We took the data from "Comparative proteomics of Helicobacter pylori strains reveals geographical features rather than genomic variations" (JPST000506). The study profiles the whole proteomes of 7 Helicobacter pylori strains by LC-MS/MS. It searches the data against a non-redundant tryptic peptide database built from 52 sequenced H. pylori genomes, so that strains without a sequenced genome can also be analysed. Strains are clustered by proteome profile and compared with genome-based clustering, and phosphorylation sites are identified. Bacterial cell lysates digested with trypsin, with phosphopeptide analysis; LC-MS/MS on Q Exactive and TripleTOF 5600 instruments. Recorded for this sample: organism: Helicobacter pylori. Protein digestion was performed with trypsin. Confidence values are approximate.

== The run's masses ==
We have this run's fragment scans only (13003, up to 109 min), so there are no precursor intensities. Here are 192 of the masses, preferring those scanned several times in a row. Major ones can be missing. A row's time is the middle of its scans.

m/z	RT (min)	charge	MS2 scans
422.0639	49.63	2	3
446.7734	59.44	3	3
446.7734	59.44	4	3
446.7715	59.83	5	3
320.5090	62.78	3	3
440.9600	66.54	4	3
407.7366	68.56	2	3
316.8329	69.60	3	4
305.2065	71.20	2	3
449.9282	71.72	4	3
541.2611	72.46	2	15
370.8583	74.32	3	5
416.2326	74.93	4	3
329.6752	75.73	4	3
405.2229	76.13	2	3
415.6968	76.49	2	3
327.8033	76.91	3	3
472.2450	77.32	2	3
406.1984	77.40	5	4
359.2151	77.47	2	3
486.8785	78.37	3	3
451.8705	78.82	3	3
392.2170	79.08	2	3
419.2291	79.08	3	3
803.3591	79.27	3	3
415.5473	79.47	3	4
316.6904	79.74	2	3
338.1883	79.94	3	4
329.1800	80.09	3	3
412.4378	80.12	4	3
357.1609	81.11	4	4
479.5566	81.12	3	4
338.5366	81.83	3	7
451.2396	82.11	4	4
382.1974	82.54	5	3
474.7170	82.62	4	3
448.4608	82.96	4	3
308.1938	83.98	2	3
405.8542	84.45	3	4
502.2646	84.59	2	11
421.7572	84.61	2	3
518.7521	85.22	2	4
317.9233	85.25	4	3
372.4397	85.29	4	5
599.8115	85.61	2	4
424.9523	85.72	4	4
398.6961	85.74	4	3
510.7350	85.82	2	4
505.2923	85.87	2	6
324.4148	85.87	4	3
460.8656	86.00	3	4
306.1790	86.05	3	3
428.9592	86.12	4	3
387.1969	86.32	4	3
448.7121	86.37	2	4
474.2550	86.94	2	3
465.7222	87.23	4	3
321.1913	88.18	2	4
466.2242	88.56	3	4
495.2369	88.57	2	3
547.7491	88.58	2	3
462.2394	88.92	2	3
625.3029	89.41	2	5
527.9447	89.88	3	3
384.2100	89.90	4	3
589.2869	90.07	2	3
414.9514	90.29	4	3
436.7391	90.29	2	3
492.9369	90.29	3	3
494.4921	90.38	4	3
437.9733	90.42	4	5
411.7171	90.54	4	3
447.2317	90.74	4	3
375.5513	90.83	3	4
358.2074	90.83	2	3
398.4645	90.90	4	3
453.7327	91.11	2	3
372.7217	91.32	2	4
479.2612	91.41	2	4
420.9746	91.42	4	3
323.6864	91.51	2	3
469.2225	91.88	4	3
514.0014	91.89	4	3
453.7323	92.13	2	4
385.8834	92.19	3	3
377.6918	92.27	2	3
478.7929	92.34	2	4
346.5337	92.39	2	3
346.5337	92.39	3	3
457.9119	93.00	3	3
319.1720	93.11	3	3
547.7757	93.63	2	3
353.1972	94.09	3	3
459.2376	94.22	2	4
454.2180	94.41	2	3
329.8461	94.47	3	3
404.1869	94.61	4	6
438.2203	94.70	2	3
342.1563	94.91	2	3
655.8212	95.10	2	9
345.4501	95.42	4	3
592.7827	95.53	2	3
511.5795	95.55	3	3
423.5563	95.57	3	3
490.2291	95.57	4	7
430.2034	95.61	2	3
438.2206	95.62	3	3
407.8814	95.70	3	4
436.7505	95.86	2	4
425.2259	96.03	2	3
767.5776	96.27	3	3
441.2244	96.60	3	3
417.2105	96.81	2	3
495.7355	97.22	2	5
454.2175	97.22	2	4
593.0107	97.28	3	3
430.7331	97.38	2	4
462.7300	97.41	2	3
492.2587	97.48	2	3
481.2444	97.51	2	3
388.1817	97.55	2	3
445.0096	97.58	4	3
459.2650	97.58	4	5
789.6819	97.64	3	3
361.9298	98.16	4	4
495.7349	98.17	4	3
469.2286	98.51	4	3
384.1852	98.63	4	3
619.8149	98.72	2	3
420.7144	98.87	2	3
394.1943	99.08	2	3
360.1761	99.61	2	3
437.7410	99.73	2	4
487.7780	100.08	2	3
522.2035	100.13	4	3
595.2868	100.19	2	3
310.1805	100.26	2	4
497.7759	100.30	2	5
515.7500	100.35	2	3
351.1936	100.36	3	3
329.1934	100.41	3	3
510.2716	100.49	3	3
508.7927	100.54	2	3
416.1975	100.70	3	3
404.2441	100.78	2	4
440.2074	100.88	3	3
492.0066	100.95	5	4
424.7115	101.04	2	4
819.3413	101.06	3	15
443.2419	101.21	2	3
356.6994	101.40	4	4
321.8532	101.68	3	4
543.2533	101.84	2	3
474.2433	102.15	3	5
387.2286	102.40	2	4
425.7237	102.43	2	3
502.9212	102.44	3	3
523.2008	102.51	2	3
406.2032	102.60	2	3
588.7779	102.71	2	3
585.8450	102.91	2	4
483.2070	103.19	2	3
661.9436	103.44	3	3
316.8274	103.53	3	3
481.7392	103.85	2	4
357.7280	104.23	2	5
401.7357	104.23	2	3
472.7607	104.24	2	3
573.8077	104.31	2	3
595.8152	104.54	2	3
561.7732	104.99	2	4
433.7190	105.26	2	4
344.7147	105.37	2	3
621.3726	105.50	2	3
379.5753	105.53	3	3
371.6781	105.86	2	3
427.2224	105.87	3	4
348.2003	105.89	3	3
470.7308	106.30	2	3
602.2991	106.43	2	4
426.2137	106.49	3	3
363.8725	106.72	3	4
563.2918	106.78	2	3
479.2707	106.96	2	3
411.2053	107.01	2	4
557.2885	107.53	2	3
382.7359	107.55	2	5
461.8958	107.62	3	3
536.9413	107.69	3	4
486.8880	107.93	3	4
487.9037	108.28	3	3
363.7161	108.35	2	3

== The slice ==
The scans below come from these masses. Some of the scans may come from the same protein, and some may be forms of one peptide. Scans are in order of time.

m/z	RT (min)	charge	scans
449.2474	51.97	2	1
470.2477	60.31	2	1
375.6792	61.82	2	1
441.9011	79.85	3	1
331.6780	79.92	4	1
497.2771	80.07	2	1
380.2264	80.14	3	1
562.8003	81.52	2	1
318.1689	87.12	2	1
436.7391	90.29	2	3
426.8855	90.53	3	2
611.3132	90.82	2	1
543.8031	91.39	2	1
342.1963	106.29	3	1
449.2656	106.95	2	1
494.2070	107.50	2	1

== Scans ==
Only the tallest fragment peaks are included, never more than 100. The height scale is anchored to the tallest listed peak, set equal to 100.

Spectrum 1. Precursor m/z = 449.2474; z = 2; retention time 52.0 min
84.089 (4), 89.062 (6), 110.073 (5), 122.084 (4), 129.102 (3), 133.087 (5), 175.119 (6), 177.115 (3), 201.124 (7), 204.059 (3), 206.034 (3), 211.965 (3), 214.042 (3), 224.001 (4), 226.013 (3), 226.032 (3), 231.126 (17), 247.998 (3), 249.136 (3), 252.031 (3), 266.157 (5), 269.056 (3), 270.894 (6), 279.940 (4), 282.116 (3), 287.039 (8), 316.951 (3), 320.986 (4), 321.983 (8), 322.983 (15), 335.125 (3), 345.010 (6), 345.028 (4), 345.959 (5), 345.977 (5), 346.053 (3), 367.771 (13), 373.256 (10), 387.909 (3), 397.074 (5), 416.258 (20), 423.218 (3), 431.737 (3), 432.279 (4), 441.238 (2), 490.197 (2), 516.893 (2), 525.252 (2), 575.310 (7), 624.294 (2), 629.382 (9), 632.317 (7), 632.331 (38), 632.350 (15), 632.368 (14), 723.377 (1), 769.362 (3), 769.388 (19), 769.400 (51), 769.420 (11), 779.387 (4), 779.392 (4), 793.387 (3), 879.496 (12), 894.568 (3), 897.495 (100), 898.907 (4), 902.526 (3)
Leading candidate: KHGSDVVR
Posterior probability: 98%
Fragment ions: 769.400: y7, 632.331: y6, 373.256: y3, 575.310: y5, 175.119: y1, 110.073: immonium H, 266.157: b2, 249.136: b2-17, 723.377: b7

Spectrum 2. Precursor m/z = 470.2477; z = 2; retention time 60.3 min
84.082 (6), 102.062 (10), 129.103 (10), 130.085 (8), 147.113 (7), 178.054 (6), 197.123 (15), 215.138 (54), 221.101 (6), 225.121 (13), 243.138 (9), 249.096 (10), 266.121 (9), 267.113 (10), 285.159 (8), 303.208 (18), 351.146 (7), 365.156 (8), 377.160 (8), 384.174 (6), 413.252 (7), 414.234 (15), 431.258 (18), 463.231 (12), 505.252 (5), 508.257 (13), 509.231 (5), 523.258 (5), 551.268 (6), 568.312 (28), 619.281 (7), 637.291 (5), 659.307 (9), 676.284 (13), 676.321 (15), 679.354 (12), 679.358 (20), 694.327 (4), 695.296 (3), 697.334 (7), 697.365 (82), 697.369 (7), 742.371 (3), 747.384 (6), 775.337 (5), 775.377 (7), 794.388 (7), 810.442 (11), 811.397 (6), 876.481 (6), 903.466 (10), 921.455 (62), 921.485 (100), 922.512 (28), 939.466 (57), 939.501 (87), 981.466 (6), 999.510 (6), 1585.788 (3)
Leading candidate: EIEHQGVK
Posterior probability: 99%
Fragment ions: 697.365: y6, 215.138: a2, 568.312: y5, 303.208: y3, 431.258: y4, 414.234: y4-17, 225.121: b2-18, 679.354: y6-18, 810.442: y7, 129.103: y1-18, 243.138: b2, 130.085: y1-17, 775.377: b7-18, 147.113: y1, 619.281: b5-18, 413.252: y4-18, 509.231: b4, 637.291: b5, 694.327: b6

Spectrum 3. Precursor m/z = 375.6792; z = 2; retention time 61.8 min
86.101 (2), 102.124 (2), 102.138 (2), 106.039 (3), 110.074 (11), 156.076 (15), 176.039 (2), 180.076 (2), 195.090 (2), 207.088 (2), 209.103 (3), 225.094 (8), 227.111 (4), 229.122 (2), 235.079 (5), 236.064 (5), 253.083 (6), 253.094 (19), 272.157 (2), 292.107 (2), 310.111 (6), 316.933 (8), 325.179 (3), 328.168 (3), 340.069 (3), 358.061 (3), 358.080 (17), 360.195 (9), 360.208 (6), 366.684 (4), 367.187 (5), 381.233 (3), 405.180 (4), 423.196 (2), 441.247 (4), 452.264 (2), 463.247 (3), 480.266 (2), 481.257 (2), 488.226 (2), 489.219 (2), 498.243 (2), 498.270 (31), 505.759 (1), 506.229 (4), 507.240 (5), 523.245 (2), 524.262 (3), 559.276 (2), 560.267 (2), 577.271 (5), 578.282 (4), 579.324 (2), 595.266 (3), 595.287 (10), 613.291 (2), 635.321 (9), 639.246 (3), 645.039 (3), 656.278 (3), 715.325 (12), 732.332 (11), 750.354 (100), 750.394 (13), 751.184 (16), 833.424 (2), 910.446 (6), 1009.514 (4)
Leading candidate: DHGLTAH
Posterior probability: 99%
Fragment ions: 750.354: parent, 498.270: y5, 253.094: b2, 156.076: y1, 110.074: immonium H, 595.287: b6, 635.321: y6, 225.094: a2, 310.111: b3, 577.271: b6-18, 235.079: b2-18, 506.229: b5-18, 227.111: y2, 441.247: y4, 209.103: y2-18, 328.168: y3, 292.107: b3-18, 423.196: b4, 480.266: y5-18

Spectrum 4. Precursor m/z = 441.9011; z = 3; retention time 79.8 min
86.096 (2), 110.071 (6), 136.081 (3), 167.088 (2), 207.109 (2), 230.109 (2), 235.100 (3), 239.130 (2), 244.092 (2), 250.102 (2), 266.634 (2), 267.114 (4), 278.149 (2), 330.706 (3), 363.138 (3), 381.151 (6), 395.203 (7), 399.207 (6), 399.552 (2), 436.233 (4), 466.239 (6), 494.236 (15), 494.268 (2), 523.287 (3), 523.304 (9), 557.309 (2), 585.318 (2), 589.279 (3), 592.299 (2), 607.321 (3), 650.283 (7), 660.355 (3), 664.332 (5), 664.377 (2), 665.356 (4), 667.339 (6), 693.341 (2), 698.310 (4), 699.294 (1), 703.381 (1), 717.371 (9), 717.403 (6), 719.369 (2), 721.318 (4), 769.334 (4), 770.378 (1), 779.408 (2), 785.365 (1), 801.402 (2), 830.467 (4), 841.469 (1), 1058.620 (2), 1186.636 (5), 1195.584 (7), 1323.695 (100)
Leading candidate: HENIIGHGYRK
Posterior probability: 99%
Fragment ions: 1323.695: parent, 494.236: b4, 717.371: y6, 523.304: y4, 381.151: b3, 466.239: a4, 110.071: immonium H, 664.332: b6, 1186.636: y10, 267.114: b2, 436.233: parent-17(3+), 830.467: y7, 363.138: b3-18, 607.321: b5, 660.355: y5, 801.402: b7, 86.096: immonium L/I, 585.318: y10-17(2+)

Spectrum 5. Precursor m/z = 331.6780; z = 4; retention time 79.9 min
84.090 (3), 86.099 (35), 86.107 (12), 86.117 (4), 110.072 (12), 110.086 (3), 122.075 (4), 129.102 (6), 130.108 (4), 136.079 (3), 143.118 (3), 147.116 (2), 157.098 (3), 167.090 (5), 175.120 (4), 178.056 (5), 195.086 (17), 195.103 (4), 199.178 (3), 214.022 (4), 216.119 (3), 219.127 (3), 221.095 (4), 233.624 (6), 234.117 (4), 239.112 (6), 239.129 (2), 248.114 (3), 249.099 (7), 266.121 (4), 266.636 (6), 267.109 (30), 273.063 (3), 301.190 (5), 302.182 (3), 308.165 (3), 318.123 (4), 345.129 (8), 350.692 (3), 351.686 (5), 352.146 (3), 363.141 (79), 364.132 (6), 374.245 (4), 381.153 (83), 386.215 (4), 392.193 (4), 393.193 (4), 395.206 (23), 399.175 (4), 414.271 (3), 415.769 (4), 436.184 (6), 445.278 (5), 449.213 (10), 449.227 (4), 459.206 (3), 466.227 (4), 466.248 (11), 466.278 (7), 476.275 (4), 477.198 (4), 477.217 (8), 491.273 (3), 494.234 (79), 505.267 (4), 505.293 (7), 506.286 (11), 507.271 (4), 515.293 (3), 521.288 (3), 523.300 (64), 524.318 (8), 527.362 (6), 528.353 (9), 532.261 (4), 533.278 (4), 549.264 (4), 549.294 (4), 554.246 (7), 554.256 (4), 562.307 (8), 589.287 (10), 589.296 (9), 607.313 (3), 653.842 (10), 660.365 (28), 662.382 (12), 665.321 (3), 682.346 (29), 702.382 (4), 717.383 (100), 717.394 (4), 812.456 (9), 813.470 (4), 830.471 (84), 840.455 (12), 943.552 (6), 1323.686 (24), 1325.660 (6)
Same neutral mass as scan 4, at another charge and at about the same time. The peaks in common include that scan's b2, b3, b4, b5, y4, y5, y6 and y7.
Leading candidate: HENIIGHGYRK
Posterior probability: 99%
Fragment ions: 717.383: y6, 830.471: y7, 381.153: b3, 494.234: b4, 363.141: b3-18, 523.300: y4, 86.099: immonium L/I, 267.109: b2, 660.365: y5, 110.072: immonium H, 589.296: b10(2+), 477.217: b4-17, 505.293: y4-18, 249.099: b2-18, 466.278: y3, 364.132: b3-17, 239.112: a2, 943.552: y8, 129.102: y1-18, 392.193: b7-18(2+), 393.193: b10(3+), 221.095: internal GY, 607.313: b5, 136.079: immonium Y

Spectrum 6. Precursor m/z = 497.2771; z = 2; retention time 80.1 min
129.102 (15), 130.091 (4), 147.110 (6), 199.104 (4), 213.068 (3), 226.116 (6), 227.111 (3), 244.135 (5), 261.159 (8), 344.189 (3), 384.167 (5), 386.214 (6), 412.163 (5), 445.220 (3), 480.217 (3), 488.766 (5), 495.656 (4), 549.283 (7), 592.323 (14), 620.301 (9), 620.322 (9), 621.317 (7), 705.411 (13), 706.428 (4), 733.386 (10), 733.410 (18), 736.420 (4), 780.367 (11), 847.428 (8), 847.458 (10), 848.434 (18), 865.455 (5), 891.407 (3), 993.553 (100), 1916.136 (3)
Leading candidate: TRQYALNK
Posterior probability: 98%
Fragment ions: 993.553: parent, 733.410: b6, 592.323: a5, 705.411: a6, 620.322: b5, 261.159: y2, 847.428: b7, 549.283: b4, 147.110: y1, 386.214: b3, 488.766: parent-17(2+), 244.135: y2-17

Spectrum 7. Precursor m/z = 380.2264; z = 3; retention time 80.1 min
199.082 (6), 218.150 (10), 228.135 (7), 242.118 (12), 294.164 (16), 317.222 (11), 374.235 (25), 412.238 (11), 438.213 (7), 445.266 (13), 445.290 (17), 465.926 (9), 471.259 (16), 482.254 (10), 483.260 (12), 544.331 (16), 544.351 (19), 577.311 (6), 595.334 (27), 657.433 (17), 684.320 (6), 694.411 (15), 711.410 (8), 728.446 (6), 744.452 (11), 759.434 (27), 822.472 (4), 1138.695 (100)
Leading candidate: RHTSLVQVAK
Posterior probability: 99%
Fragment ions: 595.334: b5, 374.235: parent-18(3+), 544.351: y5, 657.433: y6, 294.164: b2, 694.411: b6, 317.222: y3, 744.452: y7, 218.150: y2, 482.254: b4, 577.311: b5-18, 822.472: b7

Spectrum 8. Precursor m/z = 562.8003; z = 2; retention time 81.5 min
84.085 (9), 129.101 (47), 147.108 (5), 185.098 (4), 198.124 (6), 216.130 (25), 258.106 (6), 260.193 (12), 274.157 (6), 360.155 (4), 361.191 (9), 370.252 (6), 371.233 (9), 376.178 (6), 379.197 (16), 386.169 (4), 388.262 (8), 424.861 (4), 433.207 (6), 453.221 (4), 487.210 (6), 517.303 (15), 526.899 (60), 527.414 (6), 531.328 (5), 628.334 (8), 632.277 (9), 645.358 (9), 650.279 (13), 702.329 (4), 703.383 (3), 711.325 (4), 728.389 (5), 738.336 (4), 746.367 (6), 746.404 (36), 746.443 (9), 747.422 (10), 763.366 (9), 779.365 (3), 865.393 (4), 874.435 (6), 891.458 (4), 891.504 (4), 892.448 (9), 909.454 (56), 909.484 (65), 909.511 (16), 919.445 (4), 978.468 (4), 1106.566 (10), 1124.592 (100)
Leading candidate: SKYTQEQIK
Posterior probability: 99%
Fragment ions: 1124.592: parent, 909.454: y7, 129.101: y1-18, 746.404: y6, 216.130: b2, 379.197: b3, 517.303: y4, 260.193: y2, 371.233: y3-17, 645.358: y5, 361.191: b3-18, 892.448: y7-17, 388.262: y3, 628.334: y5-17, 198.124: b2-18, 433.207: b7(2+), 728.389: y6-18, 891.458: y7-18, 386.169: internal QEQ, 865.393: b7

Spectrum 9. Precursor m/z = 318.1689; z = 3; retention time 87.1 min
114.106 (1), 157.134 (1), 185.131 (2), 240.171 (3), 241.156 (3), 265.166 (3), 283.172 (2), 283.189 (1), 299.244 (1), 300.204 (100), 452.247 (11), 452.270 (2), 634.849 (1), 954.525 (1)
Leading candidate: unassigned

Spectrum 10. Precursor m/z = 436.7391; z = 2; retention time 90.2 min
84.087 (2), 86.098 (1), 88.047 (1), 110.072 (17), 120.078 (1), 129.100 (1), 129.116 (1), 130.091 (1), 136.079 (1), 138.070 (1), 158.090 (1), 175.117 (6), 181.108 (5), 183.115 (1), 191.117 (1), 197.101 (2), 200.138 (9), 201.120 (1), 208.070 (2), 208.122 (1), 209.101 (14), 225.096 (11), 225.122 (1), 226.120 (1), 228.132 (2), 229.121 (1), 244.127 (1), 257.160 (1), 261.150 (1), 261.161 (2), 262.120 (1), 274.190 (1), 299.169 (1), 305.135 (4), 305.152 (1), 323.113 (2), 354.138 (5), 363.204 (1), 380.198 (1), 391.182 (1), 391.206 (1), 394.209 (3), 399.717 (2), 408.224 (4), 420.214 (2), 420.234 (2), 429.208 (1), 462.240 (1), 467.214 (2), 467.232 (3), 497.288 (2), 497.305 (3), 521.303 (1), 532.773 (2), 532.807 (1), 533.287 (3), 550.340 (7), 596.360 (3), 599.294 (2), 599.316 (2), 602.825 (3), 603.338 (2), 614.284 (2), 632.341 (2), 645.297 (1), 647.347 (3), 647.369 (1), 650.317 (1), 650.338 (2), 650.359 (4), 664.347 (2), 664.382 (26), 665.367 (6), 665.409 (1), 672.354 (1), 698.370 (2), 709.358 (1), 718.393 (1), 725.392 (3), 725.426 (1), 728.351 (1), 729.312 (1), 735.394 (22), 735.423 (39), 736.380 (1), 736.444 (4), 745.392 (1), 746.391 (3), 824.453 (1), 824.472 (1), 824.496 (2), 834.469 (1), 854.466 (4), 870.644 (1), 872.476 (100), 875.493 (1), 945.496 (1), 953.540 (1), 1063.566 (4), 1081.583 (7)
Leading candidate: HANIYVR
Posterior probability: 95%
Fragment ions: 872.476: parent, 735.423: y6, 664.382: y5, 110.072: immonium H, 209.101: b2, 550.340: y4, 175.117: y1, 181.108: a2, 305.135: b3-18, 647.347: y5-17, 599.294: b5, 698.370: b6, 420.234: y3-17, 86.098: immonium L/I, 257.160: y2-17, 136.079: immonium Y, 718.393: y6-17, 462.240: internal ANIY, 158.090: y1-17, 274.190: y2

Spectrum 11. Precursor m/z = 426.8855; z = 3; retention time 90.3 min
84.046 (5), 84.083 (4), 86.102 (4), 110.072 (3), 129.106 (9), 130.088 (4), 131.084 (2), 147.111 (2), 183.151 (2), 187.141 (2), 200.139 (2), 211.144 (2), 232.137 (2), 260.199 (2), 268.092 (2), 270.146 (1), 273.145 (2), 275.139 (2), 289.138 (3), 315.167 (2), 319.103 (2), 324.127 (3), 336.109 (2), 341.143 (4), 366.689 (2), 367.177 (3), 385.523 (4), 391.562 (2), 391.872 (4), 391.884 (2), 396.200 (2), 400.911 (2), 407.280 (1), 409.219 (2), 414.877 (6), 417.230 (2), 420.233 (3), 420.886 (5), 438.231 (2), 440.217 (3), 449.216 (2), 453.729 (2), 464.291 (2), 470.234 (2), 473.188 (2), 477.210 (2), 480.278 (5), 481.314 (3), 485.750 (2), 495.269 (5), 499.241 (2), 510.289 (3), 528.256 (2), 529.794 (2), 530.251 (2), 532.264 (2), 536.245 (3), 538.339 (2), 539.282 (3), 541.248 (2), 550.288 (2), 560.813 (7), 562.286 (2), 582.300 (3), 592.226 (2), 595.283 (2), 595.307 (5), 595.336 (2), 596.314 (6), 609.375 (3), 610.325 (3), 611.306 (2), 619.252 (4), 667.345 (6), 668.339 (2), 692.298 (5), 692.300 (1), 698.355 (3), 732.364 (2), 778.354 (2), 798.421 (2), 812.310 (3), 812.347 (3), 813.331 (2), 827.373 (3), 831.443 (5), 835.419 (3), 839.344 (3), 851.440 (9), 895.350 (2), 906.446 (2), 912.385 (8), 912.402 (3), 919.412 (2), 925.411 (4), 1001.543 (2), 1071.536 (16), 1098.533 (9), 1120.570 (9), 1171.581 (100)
Leading candidate: GTTIAHDIEH[+57.0215]K
Posterior probability: 30%
Not ruled out: GTTIAHDIE[+57.0215]HK - 5%; anything else - 65%
Same sequence; the site is what is uncertain.
Fragment ions, taking the likeliest candidate: 1120.570: y9, 420.886: parent-18(3+), 130.088: y1-17, 835.419: y6, 698.355: y5, 110.072: immonium H, 906.446: y7, 453.729: y7(2+), 470.234: y3, 396.200: b8-18(2+), 131.084: a2, 147.111: y1, 611.306: y10(2+)

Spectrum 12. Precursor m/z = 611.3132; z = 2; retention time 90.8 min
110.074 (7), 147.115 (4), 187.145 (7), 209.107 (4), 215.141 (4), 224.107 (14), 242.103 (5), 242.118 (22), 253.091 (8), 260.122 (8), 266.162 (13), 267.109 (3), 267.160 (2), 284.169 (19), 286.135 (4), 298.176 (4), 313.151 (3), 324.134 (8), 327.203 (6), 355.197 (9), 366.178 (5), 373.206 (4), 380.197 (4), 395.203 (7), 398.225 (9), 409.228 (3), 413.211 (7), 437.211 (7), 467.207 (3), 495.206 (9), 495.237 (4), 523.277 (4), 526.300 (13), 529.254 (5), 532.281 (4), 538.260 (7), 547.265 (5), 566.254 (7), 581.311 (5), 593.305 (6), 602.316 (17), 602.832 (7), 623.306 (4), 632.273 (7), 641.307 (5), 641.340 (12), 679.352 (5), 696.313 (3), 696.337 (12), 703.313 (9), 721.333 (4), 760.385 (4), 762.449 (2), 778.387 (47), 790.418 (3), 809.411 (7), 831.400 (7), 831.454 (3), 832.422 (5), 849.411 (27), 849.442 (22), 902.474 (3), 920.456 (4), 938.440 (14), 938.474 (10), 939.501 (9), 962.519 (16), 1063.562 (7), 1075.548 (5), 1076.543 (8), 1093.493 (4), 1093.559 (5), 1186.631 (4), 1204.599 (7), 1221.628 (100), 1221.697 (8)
Leading candidate: GTTIAHDIEHK
Posterior probability: 99%
Fragment ions: 1221.628: parent, 778.387: y6, 849.411: y7, 242.118: b3-18, 284.169: y2, 602.316: parent-18(2+), 962.519: y8, 526.300: y4, 266.162: y2-18, 696.337: b7, 938.474: b9, 355.197: b4-18, 260.122: b3, 253.091: internal HD, 110.074: immonium H, 538.260: b10(2+), 413.211: y3, 831.400: y7-18, 187.145: internal TI-28, 395.203: y3-18, 809.411: b8, 1063.562: y9, 366.178: internal HDI, 529.254: b10-18(2+), 581.311: b6, 532.281: y9(2+), 623.306: y5-18, 760.385: y6-18, 147.115: y1, 373.206: b4, 523.277: y9-18(2+), 920.456: b9-18, 215.141: internal TI, 267.109: internal EH

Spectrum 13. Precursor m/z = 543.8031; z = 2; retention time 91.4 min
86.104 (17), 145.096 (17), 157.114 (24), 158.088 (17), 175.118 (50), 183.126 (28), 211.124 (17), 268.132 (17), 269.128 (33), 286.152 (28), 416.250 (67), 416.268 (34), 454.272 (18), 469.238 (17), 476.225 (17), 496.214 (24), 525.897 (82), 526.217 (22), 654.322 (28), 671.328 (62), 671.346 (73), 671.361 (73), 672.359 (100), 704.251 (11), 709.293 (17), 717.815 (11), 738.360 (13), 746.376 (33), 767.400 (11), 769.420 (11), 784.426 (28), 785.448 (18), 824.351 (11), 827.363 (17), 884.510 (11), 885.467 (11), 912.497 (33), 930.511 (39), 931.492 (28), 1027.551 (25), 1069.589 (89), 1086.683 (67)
Leading candidate: RALQSDIQR
Posterior probability: 99%
Fragment ions: 671.346: b6, 175.118: y1, 930.511: y8, 416.268: y3, 746.376: y6, 912.497: b8, 286.152: y2-17, 654.322: b6-17, 784.426: b7, 767.400: b7-17

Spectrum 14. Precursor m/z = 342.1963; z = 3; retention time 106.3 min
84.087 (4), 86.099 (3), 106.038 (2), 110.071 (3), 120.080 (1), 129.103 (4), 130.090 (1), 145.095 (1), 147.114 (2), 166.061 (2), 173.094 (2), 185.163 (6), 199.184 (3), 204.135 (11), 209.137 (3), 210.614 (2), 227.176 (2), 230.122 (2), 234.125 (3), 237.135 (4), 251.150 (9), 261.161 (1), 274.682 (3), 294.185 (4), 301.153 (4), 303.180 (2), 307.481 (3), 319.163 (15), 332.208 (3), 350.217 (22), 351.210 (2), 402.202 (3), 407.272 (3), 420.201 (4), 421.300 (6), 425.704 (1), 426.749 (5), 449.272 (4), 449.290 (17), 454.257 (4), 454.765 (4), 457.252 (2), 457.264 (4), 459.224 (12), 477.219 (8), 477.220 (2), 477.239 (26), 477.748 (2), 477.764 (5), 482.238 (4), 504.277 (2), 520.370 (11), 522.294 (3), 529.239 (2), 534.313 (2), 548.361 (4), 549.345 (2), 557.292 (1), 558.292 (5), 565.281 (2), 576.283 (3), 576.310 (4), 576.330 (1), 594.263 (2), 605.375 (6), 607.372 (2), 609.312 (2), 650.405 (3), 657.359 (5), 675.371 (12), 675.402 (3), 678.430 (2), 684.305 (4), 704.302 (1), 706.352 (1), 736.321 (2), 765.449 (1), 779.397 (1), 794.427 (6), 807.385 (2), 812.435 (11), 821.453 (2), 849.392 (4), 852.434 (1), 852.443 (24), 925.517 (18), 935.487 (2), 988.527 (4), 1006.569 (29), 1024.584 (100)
Leading candidate: VIHVVGTN[+0.9840]GK
Posterior probability: 98%
Fragment ions: 1024.584: parent, 477.239: y5, 350.217: b3, 925.517: y9, 449.290: b4, 319.163: y3, 459.224: y5-18, 675.371: y7, 812.435: y8, 204.135: y2, 605.375: b6, 185.163: a2, 794.427: y8-18, 657.359: y7-18, 558.292: y6-18, 576.310: y6, 294.185: b6-18(2+), 420.201: y4, 454.257: y9-18(2+), 548.361: b5, 301.153: y3-18, 129.103: y1-18, 402.202: y4-18, 110.071: immonium H, 332.208: b3-18, 274.682: b5(2+), 86.099: immonium L/I, 147.114: y1, 821.453: b8

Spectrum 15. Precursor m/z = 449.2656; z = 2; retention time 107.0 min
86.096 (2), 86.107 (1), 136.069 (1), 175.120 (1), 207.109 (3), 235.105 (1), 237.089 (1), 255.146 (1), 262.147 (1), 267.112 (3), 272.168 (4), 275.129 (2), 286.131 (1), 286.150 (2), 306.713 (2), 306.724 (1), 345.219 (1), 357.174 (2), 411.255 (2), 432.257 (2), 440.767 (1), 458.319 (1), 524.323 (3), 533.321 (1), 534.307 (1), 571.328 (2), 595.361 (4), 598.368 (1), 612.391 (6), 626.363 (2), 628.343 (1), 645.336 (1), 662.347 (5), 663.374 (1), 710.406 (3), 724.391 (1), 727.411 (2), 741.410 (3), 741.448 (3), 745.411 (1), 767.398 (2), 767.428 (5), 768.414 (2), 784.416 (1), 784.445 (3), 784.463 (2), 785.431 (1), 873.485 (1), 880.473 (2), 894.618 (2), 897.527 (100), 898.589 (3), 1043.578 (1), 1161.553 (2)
Leading candidate: LGDALRPR
Posterior probability: 99%
Fragment ions: 897.527: parent, 612.391: y5, 767.428: y7-17, 595.361: y5-17, 272.168: y2, 524.323: y4-17, 710.406: y6-17, 784.445: y7, 626.363: b6, 727.411: y6, 86.096: immonium L/I, 357.174: b4, 175.120: y1, 255.146: y2-17, 598.368: a6

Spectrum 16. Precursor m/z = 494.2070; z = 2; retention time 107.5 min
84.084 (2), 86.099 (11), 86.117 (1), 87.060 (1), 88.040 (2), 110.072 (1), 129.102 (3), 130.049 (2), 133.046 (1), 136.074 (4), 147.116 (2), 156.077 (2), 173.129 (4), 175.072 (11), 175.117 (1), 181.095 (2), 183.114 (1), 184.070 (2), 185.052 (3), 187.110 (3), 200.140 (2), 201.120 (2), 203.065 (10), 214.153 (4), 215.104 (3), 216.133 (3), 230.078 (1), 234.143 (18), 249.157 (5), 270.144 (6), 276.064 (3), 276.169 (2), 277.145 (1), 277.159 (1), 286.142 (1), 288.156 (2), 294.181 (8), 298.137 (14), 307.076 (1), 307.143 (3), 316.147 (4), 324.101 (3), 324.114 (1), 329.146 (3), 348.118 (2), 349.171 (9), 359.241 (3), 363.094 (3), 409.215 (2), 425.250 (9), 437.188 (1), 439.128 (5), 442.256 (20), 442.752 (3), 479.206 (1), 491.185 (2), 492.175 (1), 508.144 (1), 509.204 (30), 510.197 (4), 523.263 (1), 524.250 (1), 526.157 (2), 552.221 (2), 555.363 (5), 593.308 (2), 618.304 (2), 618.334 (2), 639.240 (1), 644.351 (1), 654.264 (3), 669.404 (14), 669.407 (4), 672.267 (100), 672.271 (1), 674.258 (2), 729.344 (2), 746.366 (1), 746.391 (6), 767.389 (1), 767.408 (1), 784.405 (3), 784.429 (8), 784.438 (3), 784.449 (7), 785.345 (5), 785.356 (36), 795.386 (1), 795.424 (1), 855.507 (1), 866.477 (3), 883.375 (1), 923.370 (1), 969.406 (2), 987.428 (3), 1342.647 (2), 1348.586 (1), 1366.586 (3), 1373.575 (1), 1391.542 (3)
Leading candidate: DSLYC[+57.0215]DSK
Posterior probability: 98%
Fragment ions: 672.267: y5, 509.204: y4, 234.143: y2, 298.137: b3-18, 86.099: immonium L/I, 175.072: a2, 203.065: b2, 349.171: y3, 439.128: internal YC[+57.0215]D, 785.345: y6, 136.074: immonium Y, 173.129: internal SL-28, 316.147: b3, 129.102: y1-18, 185.052: b2-18, 216.133: y2-18, 324.101: internal YC[+57.0215], 654.264: y5-18, 276.064: internal C[+57.0215]D, 363.094: internal C[+57.0215]DS, 201.120: internal SL, 288.156: a3, 491.185: y4-18, 526.157: internal YC[+57.0215]DS, 88.040: a1, 639.240: b5, 492.175: y4-17, 479.206: b4

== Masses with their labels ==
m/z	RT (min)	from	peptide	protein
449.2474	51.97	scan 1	KHGSDVVR	a variant or close relative of ileS
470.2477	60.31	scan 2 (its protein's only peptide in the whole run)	EIEHQGVK	Saccharopine dehydrogenase family protein (A0ABD7CEK2) (rests on one peptide)
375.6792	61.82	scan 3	DHGLTAH	a variant or close relative of ppsA
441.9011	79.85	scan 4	HENIIGHGYRK	mqo
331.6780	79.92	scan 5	HENIIGHGYRK	mqo
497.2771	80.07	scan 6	TRQYALNK	mqo
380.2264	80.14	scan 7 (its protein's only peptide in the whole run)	RHTSLVQVAK	Transglycosylase SLT domain-containing protein (A0A7K1NZU6) (rests on one peptide)
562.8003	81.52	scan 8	SKYTQEQIK	Acetone carboxylase subunit gamma (A0A2T6SBR8)
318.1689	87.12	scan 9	unknown	-
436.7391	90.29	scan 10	HANIYVR	Acetone carboxylase subunit gamma (A0A2T6SBR8)
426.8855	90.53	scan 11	GTTIAHDIEH[+57.0215]K (only a guess)	rpsE, if the peptide is right
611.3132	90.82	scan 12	GTTIAHDIEHK	rpsE
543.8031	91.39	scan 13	RALQSDIQR	flaB
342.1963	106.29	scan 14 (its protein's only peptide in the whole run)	VIHVVGTN[+0.9840]GK	Bifunctional folylpolyglutamate synthase/dihydrofolate synthase (A0A438PY77) (rests on one peptide)
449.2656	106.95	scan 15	LGDALRPR	rplR
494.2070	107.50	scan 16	DSLYC[+57.0215]DSK	ileS

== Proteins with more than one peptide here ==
- Scans 1 and 16: 2 peptides of Isoleucine--tRNA ligase (ileS, P56456) or of its close relatives.
- Scans 4, 5 and 6: 2 peptides of Malate:quinone oxidoreductase (mqo, O24913). These scans cover residues 79-86 and 150-160 of its 450 residues.
- Scans 8 and 10: 2 peptides of Acetone carboxylase subunit gamma (DB721_02825, A0A2T6SBR8). These scans cover residues 4-12 and 92-98 of its 168 residues.